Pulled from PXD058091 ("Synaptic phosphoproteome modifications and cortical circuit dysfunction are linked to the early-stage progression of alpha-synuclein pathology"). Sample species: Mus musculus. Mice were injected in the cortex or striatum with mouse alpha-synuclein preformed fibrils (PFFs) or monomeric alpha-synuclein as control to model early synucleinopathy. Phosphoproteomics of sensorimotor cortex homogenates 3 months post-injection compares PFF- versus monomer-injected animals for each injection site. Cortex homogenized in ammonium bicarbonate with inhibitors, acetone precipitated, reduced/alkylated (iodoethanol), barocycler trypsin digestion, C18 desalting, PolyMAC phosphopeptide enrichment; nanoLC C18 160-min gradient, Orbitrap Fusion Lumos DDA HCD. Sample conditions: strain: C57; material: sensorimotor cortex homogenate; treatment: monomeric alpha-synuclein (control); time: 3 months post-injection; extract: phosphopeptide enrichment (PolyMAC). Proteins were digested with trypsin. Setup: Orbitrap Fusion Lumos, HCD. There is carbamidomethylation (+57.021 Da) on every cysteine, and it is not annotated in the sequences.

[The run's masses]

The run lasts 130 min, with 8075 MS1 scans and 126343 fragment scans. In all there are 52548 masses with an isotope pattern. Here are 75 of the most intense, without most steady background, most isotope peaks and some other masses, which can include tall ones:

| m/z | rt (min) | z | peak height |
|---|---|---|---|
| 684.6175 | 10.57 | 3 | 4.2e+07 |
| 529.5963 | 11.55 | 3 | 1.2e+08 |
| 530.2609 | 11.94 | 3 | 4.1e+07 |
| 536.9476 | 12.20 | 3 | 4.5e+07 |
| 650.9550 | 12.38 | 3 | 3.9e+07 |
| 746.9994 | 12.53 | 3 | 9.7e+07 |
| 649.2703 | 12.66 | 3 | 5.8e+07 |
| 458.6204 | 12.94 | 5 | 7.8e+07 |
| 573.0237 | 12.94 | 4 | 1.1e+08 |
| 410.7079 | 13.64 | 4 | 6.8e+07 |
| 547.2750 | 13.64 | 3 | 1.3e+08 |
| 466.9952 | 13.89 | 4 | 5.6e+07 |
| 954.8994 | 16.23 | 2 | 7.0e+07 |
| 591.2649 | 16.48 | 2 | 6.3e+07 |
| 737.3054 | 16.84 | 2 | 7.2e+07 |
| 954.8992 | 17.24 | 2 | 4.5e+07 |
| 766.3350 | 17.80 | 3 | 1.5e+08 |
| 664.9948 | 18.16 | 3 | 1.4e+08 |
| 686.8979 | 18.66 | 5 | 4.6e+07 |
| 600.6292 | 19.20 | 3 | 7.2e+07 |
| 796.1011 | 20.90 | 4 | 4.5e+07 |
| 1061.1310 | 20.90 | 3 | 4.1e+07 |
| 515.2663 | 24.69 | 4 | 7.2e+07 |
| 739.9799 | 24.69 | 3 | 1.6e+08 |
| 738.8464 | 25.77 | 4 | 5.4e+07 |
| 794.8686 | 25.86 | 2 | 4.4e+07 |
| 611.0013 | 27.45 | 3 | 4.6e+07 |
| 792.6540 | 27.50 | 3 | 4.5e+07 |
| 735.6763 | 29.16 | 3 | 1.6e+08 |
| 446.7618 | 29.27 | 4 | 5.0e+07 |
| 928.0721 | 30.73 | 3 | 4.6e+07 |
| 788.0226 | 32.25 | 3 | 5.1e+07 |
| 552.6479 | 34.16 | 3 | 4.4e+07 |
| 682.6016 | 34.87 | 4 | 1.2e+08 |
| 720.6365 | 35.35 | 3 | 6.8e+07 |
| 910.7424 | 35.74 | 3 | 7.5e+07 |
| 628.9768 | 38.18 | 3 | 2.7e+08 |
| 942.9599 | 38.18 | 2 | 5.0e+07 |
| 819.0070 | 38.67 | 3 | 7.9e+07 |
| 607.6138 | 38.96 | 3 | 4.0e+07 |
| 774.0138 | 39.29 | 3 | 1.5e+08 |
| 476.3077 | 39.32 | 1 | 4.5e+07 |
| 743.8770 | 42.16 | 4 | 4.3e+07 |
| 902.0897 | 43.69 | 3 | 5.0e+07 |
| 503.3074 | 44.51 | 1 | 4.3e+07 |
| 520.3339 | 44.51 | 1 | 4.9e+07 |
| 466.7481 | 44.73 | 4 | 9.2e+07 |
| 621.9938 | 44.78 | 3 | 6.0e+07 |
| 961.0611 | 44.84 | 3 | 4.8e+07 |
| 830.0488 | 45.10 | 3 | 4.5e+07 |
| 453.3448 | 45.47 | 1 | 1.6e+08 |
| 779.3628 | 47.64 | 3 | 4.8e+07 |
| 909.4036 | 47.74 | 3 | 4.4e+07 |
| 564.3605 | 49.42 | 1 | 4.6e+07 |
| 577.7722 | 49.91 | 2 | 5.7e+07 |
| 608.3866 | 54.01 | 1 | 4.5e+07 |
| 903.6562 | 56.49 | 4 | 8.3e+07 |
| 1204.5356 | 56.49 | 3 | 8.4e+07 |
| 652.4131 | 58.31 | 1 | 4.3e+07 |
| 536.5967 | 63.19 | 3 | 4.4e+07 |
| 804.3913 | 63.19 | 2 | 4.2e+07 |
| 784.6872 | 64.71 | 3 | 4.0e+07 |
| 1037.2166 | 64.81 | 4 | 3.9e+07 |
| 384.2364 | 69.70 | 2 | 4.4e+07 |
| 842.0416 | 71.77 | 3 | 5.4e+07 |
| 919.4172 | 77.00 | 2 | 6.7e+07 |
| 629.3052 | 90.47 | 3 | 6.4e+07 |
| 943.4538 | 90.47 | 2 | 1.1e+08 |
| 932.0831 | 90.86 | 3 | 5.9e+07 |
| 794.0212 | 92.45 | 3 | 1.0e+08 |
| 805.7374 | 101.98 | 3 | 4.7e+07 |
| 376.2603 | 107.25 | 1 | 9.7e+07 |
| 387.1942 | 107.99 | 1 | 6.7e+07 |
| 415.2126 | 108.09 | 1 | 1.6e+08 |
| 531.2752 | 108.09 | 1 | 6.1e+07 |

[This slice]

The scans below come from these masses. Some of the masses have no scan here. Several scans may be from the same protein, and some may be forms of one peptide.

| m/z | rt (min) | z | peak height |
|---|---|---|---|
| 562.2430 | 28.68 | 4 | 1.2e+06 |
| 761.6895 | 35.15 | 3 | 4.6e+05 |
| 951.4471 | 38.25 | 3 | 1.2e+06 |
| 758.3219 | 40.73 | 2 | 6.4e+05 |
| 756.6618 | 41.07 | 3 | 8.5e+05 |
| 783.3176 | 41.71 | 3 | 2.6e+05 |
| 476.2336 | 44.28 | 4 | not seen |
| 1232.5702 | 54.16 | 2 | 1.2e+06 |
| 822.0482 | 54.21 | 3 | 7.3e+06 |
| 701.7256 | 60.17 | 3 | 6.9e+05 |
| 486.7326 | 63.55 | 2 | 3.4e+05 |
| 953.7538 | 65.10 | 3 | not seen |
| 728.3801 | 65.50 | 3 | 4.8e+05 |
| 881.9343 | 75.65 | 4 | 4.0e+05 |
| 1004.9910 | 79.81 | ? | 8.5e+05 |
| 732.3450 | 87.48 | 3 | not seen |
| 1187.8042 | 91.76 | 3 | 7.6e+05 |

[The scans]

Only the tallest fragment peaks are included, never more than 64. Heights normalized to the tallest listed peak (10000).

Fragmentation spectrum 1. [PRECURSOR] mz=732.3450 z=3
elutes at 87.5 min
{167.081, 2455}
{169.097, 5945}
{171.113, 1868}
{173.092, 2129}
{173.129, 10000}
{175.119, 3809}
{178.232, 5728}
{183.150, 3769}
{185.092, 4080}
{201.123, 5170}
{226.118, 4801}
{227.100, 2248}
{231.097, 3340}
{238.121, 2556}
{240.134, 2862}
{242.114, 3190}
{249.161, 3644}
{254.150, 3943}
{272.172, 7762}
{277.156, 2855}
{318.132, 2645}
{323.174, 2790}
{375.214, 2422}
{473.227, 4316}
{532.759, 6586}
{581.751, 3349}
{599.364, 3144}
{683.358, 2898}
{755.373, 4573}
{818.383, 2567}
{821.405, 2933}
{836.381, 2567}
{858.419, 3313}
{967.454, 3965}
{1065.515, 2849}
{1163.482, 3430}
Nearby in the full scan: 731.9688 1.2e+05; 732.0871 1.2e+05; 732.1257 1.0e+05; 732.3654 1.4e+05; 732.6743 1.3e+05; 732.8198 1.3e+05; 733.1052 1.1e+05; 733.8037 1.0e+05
Peak labels: -
Top candidate: not identified

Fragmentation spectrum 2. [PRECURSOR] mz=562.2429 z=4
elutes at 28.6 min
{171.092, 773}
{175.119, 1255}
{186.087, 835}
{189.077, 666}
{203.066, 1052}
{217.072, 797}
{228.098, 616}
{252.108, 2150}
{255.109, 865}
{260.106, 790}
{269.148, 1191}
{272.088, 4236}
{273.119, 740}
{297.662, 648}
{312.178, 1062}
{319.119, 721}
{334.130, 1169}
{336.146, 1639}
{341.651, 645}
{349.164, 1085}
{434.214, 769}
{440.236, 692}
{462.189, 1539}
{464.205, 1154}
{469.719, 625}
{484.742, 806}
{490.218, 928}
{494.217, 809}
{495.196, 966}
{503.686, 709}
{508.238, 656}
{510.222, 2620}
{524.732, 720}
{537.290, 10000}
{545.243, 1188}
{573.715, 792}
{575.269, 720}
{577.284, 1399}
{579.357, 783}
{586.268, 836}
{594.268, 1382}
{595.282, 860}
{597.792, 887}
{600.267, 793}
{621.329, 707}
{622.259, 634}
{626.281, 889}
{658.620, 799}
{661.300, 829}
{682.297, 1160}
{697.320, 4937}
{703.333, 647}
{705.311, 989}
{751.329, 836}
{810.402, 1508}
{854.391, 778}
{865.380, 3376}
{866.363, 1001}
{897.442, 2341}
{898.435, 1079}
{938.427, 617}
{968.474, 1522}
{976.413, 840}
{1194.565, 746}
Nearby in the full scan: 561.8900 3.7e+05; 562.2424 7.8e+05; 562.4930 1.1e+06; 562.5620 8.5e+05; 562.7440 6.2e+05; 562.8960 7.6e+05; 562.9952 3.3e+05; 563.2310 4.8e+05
Peak labels: [(175.119, "y1"), (312.178, "y2"), (440.236, "y3"), (537.290, "y4"), (269.148, "y4++"), (697.320, "y5"), (349.164, "y5++"), (810.402, "y6"), (897.442, "y7"), (968.474, "y8"), (484.742, "y8++"), (1194.565, "y10"), (597.792, "y10++"), (658.620, "y17+++"), (186.087, "b3"), (273.119, "b4"), (854.391, "y15-H3PO4++"), (938.427, "y17-H3PO4++"), (255.109, "b4-H2O")]
Top candidate: AGGSPASYHGS[Phospho]PEASLCPQHR, favoured; AGGSPAS[Phospho]YHGSPEASLCPQHR, outside chance
Source protein: MKIAA1065 protein (Epn2, Q69ZS5)

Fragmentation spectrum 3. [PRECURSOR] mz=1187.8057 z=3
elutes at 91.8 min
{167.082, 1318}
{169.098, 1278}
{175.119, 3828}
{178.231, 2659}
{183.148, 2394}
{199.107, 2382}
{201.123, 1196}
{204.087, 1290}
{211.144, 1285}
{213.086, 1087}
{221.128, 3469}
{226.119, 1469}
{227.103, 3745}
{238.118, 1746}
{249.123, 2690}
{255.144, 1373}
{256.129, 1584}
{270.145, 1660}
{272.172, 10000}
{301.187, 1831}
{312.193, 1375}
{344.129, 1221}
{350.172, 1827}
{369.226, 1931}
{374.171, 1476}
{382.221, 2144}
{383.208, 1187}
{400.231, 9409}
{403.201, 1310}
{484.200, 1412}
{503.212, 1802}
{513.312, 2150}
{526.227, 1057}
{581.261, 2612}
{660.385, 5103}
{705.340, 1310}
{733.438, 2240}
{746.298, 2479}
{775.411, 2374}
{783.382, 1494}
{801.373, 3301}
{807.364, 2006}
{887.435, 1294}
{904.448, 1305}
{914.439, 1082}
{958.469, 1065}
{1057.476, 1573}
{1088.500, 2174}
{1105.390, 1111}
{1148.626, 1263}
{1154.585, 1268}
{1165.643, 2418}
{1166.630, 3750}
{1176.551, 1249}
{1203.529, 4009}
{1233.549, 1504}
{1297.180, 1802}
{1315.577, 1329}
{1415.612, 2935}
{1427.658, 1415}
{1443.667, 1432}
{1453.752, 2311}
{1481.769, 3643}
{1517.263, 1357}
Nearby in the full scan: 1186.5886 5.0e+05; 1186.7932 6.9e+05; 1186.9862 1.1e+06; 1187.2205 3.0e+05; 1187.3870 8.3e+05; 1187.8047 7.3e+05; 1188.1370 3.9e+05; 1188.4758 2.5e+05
Peak labels: [(175.119, "y1"), (272.172, "y2"), (400.231, "y3"), (513.312, "y4"), (660.385, "y5"), (775.411, "y6"), (904.448, "y7"), (249.123, "b2"), (350.172, "b3"), (255.144, "y2-NH3"), (382.221, "y3-H2O"), (383.208, "y3-NH3"), (887.435, "y7-NH3"), (1088.500, "y9-H3PO4"), (1203.529, "y10-H3PO4"), (221.128, "a2"), (312.193, "int TPL"), (374.171, "int PEF"), (503.212, "int PEFE"), (746.298, "int PEFEQD")]
Top candidate: TFTPLPEFEQDEDDGEVT[Phospho]EDS[Phospho]DEDFIQPR at M+1, favoured; TFT[Phospho]PLPEFEQDEDDGEVTEDS[Phospho]DEDFIQPR at M+1, outside chance
Source protein: E3 ubiquitin-protein ligase TRIM33 (Trim33, Q99PP7)

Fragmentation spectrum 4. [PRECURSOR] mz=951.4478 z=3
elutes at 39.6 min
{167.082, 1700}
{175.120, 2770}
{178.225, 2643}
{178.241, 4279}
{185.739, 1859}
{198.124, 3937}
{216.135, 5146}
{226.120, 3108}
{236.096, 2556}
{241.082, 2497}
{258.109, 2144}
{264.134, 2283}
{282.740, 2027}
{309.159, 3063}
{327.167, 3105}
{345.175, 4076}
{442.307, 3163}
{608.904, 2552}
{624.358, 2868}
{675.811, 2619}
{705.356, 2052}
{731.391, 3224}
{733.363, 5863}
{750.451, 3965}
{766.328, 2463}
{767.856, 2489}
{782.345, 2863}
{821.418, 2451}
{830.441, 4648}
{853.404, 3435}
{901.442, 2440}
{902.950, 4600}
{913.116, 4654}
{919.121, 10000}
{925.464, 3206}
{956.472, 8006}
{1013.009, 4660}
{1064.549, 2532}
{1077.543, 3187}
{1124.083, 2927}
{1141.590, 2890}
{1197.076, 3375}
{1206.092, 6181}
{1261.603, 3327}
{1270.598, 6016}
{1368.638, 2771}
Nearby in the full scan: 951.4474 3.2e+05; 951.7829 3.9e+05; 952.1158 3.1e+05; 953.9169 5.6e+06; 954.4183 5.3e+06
Peak labels: -
Top candidate: unidentified

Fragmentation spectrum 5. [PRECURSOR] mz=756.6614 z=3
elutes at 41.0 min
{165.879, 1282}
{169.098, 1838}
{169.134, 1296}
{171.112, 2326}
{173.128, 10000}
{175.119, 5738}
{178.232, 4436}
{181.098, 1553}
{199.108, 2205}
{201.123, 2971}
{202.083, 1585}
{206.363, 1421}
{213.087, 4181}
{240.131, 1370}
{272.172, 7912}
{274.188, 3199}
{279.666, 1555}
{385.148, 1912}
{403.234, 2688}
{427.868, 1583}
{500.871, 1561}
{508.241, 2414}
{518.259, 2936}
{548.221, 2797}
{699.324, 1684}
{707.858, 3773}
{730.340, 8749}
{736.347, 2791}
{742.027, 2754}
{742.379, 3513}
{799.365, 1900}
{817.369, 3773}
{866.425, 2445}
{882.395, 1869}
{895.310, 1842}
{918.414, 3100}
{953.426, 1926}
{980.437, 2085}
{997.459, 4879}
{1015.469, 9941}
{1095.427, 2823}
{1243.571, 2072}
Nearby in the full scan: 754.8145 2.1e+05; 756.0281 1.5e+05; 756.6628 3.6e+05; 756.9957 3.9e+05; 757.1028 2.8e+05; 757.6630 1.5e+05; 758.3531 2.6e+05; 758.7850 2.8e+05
Peak labels: [(175.119, "y1"), (274.188, "y2"), (403.234, "y3"), (518.259, "y4"), (730.340, "y6"), (817.369, "y7"), (918.414, "y8"), (1015.469, "y9"), (508.241, "y9++"), (201.123, "b2"), (895.310, "b8"), (1095.427, "b10"), (799.365, "y7-H2O"), (997.459, "b10-H3PO4"), (173.128, "a2"), (171.112, "int TP-CO"), (181.098, "int TP-H2O"), (199.108, "int TP"), (202.083, "int SN"), (213.087, "int PD")]
Top candidate: SLSNS[Phospho]NPDISGTPTSPDDEVR, outside chance; SLSNSNPDISGT[Phospho]PTSPDDEVR, outside chance; SLS[Phospho]NSNPDISGTPTSPDDEVR, outside chance; SLSNSNPDIS[Phospho]GTPTSPDDEVR, outside chance
Source protein: Dedicator of cytokinesis protein 7 (Dock7, Q8R1A4)

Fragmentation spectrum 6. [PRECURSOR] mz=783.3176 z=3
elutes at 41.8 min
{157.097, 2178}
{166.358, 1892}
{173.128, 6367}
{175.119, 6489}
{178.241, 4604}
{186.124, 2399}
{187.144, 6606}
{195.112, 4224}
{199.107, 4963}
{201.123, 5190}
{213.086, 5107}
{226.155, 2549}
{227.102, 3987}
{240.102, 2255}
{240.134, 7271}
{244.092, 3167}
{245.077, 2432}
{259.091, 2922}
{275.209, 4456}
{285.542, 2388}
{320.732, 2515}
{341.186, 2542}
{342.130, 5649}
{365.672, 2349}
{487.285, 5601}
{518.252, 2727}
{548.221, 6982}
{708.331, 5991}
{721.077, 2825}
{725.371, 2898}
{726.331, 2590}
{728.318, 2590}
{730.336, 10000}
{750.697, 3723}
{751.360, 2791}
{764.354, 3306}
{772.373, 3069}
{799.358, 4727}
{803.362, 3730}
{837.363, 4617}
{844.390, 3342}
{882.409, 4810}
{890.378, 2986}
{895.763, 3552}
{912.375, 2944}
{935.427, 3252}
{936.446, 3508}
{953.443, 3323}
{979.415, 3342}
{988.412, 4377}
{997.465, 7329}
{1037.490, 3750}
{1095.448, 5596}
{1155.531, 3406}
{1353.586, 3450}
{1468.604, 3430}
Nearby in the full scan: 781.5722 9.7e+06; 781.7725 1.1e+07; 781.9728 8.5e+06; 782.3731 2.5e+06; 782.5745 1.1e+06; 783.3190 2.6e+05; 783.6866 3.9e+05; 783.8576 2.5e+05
Peak labels: [(175.119, "y1"), (518.252, "y4"), (730.336, "y6"), (365.672, "y6++"), (548.221, "y9++"), (890.378, "y16++"), (201.123, "b2"), (799.358, "y7-H3PO4"), (997.465, "b10-H3PO4"), (1155.531, "b12-H3PO4"), (173.128, "a2")]
Top candidate: SLSNS[Phospho]NPDISGTPTS[Phospho]PDDEVR, outside chance; SLS[Phospho]NSNPDISGTPTS[Phospho]PDDEVR, outside chance; SLSNSNPDIS[Phospho]GTPTS[Phospho]PDDEVR, outside chance; SLSNSNPDISGT[Phospho]PTS[Phospho]PDDEVR, outside chance
Source protein: Dedicator of cytokinesis protein 7 (Dock7, Q8R1A4)

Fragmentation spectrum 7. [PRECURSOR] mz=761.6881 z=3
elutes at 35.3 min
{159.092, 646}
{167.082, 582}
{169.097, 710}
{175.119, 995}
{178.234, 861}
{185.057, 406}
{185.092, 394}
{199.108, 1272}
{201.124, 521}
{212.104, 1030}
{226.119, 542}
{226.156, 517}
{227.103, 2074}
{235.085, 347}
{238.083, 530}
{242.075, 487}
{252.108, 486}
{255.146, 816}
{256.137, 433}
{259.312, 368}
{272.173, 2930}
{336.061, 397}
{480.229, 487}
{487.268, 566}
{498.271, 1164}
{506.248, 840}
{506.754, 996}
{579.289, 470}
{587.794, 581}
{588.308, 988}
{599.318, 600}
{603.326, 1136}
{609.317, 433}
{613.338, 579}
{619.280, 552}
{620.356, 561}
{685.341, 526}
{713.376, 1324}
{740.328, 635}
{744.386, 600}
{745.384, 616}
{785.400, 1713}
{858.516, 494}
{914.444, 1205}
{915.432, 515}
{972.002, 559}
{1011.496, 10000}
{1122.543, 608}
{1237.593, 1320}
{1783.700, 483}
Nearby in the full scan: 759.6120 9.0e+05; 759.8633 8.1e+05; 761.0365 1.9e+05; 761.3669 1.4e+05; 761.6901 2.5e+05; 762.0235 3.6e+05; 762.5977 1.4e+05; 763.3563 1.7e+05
Peak labels: [(175.119, "y1"), (272.173, "y2"), (498.271, "y4"), (599.318, "y5"), (785.400, "y6"), (914.444, "y7"), (1011.496, "y8"), (506.248, "y8++"), (1237.593, "y10"), (255.146, "y2-NH3"), (336.061, "b3-H2O"), (587.794, "b11-H3PO4++"), (199.108, "int TP"), (212.104, "int PN"), (226.119, "int QP"), (226.156, "int PK"), (227.103, "int PE"), (740.328, "int PEPEWT"), (159.092, "imm W"), (506.754, "y8++ M+1")]
Top candidate: EGS[Phospho]PKKQPNPEPEWTPEPR, probable
Source protein: Proline-rich coiled-coil 2B (Prrc2b, F8WHT3)

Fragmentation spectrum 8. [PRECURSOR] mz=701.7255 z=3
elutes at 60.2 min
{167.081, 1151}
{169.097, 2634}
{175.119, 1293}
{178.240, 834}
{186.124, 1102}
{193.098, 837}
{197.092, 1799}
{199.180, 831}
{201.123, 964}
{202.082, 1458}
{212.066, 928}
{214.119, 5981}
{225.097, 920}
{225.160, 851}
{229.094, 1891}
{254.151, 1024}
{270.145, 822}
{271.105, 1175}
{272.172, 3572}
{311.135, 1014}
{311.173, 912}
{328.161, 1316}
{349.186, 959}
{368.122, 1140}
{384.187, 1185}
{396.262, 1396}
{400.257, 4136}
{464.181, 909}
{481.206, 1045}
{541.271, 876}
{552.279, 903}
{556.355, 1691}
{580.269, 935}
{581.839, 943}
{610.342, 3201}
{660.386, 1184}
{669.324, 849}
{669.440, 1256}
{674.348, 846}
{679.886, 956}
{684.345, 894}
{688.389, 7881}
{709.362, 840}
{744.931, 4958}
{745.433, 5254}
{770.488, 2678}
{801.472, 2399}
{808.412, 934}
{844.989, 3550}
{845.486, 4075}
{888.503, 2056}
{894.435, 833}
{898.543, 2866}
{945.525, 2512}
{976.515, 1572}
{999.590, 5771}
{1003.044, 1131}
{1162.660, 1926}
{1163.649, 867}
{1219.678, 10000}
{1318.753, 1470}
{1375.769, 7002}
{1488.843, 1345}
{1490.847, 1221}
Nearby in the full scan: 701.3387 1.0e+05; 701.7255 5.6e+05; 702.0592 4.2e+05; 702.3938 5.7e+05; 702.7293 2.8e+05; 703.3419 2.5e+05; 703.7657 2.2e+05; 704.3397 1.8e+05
Peak labels: [(400.257, "y4"), (556.355, "y5"), (669.440, "y6"), (770.488, "y7"), (898.543, "y8"), (999.590, "y9"), (1162.660, "y10"), (1219.678, "y11"), (610.342, "y11++"), (1318.753, "y12"), (1375.769, "y13"), (688.389, "y13++"), (1488.843, "y14"), (744.931, "y14++"), (801.472, "y15++"), (844.989, "y16++"), (888.503, "y17++"), (945.525, "y18++"), (214.119, "b2"), (328.161, "b3"), (197.092, "b2-NH3"), (311.135, "b3-NH3"), (186.124, "a2"), (201.123, "int SL"), (202.082, "int NS"), (229.094, "int NN"), (254.151, "int PGV"), (745.433, "y14++ M+1"), (845.486, "y16++ M+1")]
Top candidate: VNNSSLIGVGYTQTLRPGVK, secure
Source protein: Non-selective voltage-gated ion channel VDAC2 (Vdac2, Q60930)

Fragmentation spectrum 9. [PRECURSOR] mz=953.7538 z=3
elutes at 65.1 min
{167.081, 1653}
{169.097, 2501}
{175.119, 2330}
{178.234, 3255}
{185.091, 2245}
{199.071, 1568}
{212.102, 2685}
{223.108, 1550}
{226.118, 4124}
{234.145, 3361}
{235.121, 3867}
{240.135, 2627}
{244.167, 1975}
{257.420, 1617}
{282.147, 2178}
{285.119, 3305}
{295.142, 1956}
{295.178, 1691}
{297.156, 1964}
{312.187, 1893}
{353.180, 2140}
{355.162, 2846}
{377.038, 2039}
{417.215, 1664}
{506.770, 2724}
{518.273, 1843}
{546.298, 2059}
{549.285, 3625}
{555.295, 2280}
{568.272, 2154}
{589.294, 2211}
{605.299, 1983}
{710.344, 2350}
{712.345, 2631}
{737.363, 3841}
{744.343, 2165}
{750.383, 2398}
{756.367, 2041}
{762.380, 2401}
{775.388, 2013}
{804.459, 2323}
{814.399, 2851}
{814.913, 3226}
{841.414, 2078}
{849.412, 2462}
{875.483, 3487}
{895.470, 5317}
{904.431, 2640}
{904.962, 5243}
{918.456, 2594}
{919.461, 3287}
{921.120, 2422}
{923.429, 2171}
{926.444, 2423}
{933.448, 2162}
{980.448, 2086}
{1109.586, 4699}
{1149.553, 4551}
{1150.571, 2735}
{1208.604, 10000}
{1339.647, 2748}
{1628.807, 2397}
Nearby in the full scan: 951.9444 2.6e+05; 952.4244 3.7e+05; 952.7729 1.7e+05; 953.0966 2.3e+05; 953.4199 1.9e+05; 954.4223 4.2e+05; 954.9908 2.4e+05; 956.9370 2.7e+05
Peak labels: [(175.119, "y1"), (549.285, "y5"), (712.345, "y6"), (849.412, "y7"), (1149.553, "y11"), (737.363, "y15++"), (814.399, "y17++"), (589.294, "b5")]
Top candidate: LPNTYPNS[Phospho]PS[Phospho]PGPGGLGGSVHYATMAR at M+1, uncertain; LPNT[Phospho]YPNSPS[Phospho]PGPGGLGGSVHYATMAR at M+1, outside chance; LPNT[Phospho]YPNS[Phospho]PSPGPGGLGGSVHYATMAR at M+1, outside chance
Source protein: Dedicator of cytokinesis protein 7 (Dock7, Q8R1A4)

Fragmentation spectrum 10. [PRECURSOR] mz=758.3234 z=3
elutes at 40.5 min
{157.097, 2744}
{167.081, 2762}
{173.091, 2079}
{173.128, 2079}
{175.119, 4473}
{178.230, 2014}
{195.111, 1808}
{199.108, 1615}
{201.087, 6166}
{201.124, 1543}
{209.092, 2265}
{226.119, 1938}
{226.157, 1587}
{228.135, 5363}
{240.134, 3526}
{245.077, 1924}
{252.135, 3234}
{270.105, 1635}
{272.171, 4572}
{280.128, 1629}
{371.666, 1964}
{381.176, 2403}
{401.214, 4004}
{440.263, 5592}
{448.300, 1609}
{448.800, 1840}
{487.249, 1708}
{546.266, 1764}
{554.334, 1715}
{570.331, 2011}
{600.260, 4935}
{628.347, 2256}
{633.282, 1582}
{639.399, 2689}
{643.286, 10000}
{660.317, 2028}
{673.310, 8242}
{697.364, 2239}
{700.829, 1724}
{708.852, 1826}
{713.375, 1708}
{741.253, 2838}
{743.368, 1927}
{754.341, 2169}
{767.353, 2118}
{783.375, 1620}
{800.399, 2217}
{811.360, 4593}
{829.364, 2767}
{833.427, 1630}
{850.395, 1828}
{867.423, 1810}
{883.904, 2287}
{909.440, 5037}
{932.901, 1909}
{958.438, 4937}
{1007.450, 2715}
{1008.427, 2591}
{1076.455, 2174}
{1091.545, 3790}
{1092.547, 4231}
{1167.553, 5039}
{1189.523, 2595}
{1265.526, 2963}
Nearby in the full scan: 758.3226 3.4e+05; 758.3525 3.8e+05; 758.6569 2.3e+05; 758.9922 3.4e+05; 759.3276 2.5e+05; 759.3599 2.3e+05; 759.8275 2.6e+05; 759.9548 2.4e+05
Peak labels: [(175.119, "y1"), (272.171, "y2"), (673.310, "y6"), (1265.526, "y12"), (633.282, "y12++"), (932.901, "y18++"), (209.092, "b2"), (280.128, "b3"), (1008.427, "b10"), (371.666, "y7-H3PO4++"), (829.364, "y8-H3PO4"), (1167.553, "y12-H3PO4"), (883.904, "y18-H3PO4++"), (252.135, "a3"), (600.260, "int PGTSQE")]
Top candidate: [Gln->pyro-Glu]-QPAEPGTSQEPGLASS[Phospho]PSGCPR, favoured; [Gln->pyro-Glu]-QPAEPGTSQEPGLAS[Phospho]SPSGCPR, outside chance
Source protein: ATP-binding cassette sub-family A member 2 (Abca2, P41234)

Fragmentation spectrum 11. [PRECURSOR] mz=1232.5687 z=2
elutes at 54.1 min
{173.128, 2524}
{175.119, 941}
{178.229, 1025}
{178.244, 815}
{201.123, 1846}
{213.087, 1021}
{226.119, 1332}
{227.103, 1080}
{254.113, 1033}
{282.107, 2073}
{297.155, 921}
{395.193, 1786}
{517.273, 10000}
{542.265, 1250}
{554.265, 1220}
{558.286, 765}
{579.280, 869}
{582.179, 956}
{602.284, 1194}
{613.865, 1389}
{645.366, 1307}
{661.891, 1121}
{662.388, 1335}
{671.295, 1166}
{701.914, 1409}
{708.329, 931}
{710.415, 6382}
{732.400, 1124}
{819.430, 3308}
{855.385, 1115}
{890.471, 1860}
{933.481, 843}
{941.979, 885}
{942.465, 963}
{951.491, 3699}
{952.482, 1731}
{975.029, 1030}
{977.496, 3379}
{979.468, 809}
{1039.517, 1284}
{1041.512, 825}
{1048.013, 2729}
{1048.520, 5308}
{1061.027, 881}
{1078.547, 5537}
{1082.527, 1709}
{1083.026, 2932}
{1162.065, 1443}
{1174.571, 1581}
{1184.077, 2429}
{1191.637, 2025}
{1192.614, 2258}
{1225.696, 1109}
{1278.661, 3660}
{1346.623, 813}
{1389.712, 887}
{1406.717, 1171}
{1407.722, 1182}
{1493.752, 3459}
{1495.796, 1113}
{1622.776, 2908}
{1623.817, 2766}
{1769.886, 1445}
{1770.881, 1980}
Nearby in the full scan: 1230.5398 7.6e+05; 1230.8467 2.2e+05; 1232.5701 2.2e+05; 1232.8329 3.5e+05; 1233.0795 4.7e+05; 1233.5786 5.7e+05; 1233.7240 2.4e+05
Peak labels: [(175.119, "y1"), (517.273, "y5"), (645.366, "y6"), (732.400, "y7"), (819.430, "y8"), (890.471, "y9"), (977.496, "y10"), (1078.547, "y11"), (1191.637, "y12"), (1278.661, "y13"), (1406.717, "y14"), (1493.752, "y15"), (1622.776, "y16"), (1769.886, "y17"), (941.979, "y18++"), (1048.013, "y20++"), (582.179, "b5"), (1389.712, "y14-NH3"), (1039.517, "y20-NH3++"), (1082.527, "y21-H3PO4++"), (173.128, "int SL-CO"), (201.123, "int SL"), (213.087, "int PD"), (602.284, "int PDLFE"), (1048.520, "y20++ M+1"), (1083.026, "y21-H3PO4++ M+1"), (1407.722, "y14 M+1"), (1770.881, "y17 M+1")]
Top candidate: TTS[Phospho]PDLFESQSLTSASSKPSSAR, probable
Source protein: MKIAA1065 protein (Epn2, Q69ZS5)

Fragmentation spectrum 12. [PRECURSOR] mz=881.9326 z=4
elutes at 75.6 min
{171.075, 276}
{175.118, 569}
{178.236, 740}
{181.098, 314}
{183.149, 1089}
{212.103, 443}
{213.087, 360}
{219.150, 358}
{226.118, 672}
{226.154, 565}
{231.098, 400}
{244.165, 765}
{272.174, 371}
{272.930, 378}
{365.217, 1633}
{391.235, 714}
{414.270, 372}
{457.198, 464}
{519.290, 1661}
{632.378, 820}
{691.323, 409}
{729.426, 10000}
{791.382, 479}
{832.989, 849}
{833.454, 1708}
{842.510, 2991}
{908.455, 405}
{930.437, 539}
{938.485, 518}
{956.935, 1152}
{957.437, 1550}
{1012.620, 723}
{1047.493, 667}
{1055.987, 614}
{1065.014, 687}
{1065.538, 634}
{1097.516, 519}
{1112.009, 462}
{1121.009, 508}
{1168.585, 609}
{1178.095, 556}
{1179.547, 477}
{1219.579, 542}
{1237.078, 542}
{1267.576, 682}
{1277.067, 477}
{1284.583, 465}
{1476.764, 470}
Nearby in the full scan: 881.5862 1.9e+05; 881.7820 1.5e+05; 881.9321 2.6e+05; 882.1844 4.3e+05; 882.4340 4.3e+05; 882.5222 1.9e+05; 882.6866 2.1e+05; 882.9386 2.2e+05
Peak labels: [(175.118, "y1"), (519.290, "y5"), (632.378, "y6"), (729.426, "y7"), (365.217, "y7++"), (842.510, "y8"), (1012.620, "y10"), (956.935, "b17++"), (1055.987, "b19++"), (1277.067, "b24-NH3++"), (219.150, "a2"), (213.087, "int TE-H2O"), (226.154, "int PK"), (231.098, "int TE"), (957.437, "b17++ M+1")]
Top candidate: FVSDS[Phospho]PKDAKEPLSTTEPTEEGSGILPLGSVTR, uncertain; FVS[Phospho]DSPKDAKEPLSTTEPTEEGSGILPLGSVTR, outside chance; FVSDSPKDAKEPLS[Phospho]TTEPTEEGSGILPLGSVTR, outside chance
Source protein: Myosin phosphatase Rho-interacting protein (Mprip, Q5SWZ5), if the peptide is right

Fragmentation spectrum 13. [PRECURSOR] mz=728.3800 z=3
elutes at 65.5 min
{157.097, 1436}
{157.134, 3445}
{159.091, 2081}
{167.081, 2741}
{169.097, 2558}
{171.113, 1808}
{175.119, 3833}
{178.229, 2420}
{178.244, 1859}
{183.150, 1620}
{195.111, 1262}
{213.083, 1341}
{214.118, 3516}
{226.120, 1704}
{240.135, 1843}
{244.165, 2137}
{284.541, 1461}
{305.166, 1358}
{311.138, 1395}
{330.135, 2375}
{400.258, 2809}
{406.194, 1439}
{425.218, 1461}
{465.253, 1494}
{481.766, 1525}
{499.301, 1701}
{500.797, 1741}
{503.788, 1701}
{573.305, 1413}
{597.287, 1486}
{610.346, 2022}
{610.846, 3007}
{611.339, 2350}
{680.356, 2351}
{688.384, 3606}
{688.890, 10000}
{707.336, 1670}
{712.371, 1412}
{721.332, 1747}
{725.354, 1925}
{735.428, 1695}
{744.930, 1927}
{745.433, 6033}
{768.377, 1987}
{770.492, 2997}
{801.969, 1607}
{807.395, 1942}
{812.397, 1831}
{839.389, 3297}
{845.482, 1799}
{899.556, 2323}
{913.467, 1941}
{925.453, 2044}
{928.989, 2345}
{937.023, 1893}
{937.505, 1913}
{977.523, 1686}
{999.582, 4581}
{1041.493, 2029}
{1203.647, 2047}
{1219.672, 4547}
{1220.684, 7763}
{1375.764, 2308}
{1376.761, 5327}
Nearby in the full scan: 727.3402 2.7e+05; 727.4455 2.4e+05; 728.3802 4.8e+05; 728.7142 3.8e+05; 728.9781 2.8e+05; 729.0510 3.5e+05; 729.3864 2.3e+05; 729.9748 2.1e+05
Peak labels: [(400.258, "y4"), (770.492, "y7"), (999.582, "y9"), (1219.672, "y11"), (610.346, "y11++"), (1375.764, "y13"), (688.384, "y13++"), (744.930, "y14++"), (214.118, "b2"), (311.138, "b3-NH3"), (597.287, "b6-H3PO4"), (610.846, "y11++ M+1")]
Top candidate: VNNS[Phospho]SLIGVGYTQTLRPGVK, uncertain; VNNSS[Phospho]LIGVGYTQTLRPGVK, uncertain
Source protein: Non-selective voltage-gated ion channel VDAC2 (Vdac2, Q60930)

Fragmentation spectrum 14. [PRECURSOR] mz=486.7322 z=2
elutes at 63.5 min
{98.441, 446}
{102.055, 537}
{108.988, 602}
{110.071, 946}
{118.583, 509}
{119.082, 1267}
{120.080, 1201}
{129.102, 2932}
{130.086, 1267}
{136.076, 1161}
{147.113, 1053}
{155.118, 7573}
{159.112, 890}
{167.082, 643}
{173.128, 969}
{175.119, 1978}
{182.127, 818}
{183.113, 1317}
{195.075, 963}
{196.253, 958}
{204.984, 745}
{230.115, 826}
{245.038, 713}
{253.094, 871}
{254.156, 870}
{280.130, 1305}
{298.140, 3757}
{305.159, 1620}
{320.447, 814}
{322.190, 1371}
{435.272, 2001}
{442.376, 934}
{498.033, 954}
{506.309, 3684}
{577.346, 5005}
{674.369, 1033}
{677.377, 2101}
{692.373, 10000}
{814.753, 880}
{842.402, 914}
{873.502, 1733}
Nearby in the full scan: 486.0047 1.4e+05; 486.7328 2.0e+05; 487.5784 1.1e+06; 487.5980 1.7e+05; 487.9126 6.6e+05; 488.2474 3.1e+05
Peak labels: [(175.119, "y1"), (322.190, "y2"), (435.272, "y3"), (506.309, "y4"), (577.346, "y5"), (692.373, "y6"), (305.159, "y2-NH3"), (674.369, "y6-H2O"), (183.113, "b2-H3PO4"), (298.140, "b3-H3PO4"), (253.094, "a2"), (120.080, "imm F")]
Top candidate: S[Phospho]IDAALFR, secure
Source protein: Proline-rich transmembrane protein 3 (Prrt3, Q6PE13)

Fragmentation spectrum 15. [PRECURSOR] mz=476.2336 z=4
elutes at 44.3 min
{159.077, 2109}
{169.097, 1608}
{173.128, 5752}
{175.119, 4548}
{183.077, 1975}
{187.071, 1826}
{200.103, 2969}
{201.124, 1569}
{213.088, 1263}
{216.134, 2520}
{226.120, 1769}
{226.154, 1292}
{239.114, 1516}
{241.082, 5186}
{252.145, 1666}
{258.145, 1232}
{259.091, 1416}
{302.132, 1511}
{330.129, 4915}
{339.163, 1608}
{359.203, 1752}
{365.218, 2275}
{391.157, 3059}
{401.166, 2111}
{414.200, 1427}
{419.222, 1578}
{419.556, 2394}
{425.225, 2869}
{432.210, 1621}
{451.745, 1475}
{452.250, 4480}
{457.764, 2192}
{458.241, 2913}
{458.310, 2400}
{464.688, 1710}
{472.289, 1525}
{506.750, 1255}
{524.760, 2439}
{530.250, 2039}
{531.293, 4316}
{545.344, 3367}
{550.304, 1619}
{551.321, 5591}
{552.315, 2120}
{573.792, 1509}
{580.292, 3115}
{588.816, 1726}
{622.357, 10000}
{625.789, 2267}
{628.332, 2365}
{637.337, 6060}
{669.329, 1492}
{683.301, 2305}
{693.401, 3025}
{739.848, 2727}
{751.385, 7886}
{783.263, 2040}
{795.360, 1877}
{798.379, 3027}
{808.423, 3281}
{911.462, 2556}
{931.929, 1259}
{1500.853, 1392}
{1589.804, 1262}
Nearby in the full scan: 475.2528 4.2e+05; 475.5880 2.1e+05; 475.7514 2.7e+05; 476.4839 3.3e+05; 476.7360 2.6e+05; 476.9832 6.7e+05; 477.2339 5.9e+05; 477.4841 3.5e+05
Peak labels: -
Top candidate: unknown

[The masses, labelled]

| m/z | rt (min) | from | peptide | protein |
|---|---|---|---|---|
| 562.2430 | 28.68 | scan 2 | AGGSPASYHGS[Phospho]PEASLCPQHR (site uncertain) | Epn2 |
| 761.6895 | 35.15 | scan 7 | EGS[Phospho]PKKQPNPEPEWTPEPR | Prrc2b |
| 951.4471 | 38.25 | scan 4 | unknown | - |
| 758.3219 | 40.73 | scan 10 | [Gln->pyro-Glu]-QPAEPGTSQEPGLASS[Phospho]PSGCPR (site uncertain) | Abca2 |
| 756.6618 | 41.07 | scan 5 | SLSNS[Phospho]NPDISGTPTSPDDEVR (site uncertain) | Dock7 |
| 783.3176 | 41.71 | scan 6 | SLSNS[Phospho]NPDISGTPTS[Phospho]PDDEVR (site uncertain) | Dock7 |
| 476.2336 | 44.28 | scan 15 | unknown | - |
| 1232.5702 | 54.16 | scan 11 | TTS[Phospho]PDLFESQSLTSASSKPSSAR | Epn2 |
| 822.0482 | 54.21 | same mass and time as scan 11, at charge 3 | TTS[Phospho]PDLFESQSLTSASSKPSSAR | Epn2 |
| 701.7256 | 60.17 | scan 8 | VNNSSLIGVGYTQTLRPGVK | Vdac2 |
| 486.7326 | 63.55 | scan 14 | S[Phospho]IDAALFR | Prrt3 |
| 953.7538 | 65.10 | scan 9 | LPNTYPNS[Phospho]PS[Phospho]PGPGGLGGSVHYATMAR at M+1 (site uncertain) | Dock7 |
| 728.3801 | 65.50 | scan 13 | VNNS[Phospho]SLIGVGYTQTLRPGVK (site uncertain) | Vdac2 |
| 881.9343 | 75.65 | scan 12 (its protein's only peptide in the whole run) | FVSDS[Phospho]PKDAKEPLSTTEPTEEGSGILPLGSVTR (uncertain) | Mprip, if the peptide is right (rests on one peptide) |
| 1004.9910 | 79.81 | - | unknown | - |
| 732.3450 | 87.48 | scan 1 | unknown | - |
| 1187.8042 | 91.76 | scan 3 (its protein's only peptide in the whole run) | TFTPLPEFEQDEDDGEVT[Phospho]EDS[Phospho]DEDFIQPR at M+1 (site uncertain) | Trim33 (rests on one peptide) |

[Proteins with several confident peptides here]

- Scans 2 and 11: 2 peptides of MKIAA1065 protein (Epn2, Q69ZS5). These scans cover residues 207-227 and 504-526 of its 658 residues.
- Scans 5, 6 and 9: 2 peptides of Dedicator of cytokinesis protein 7 (Dock7, Q8R1A4). These scans cover residues 855-881 and 896-916 of its 2130 residues.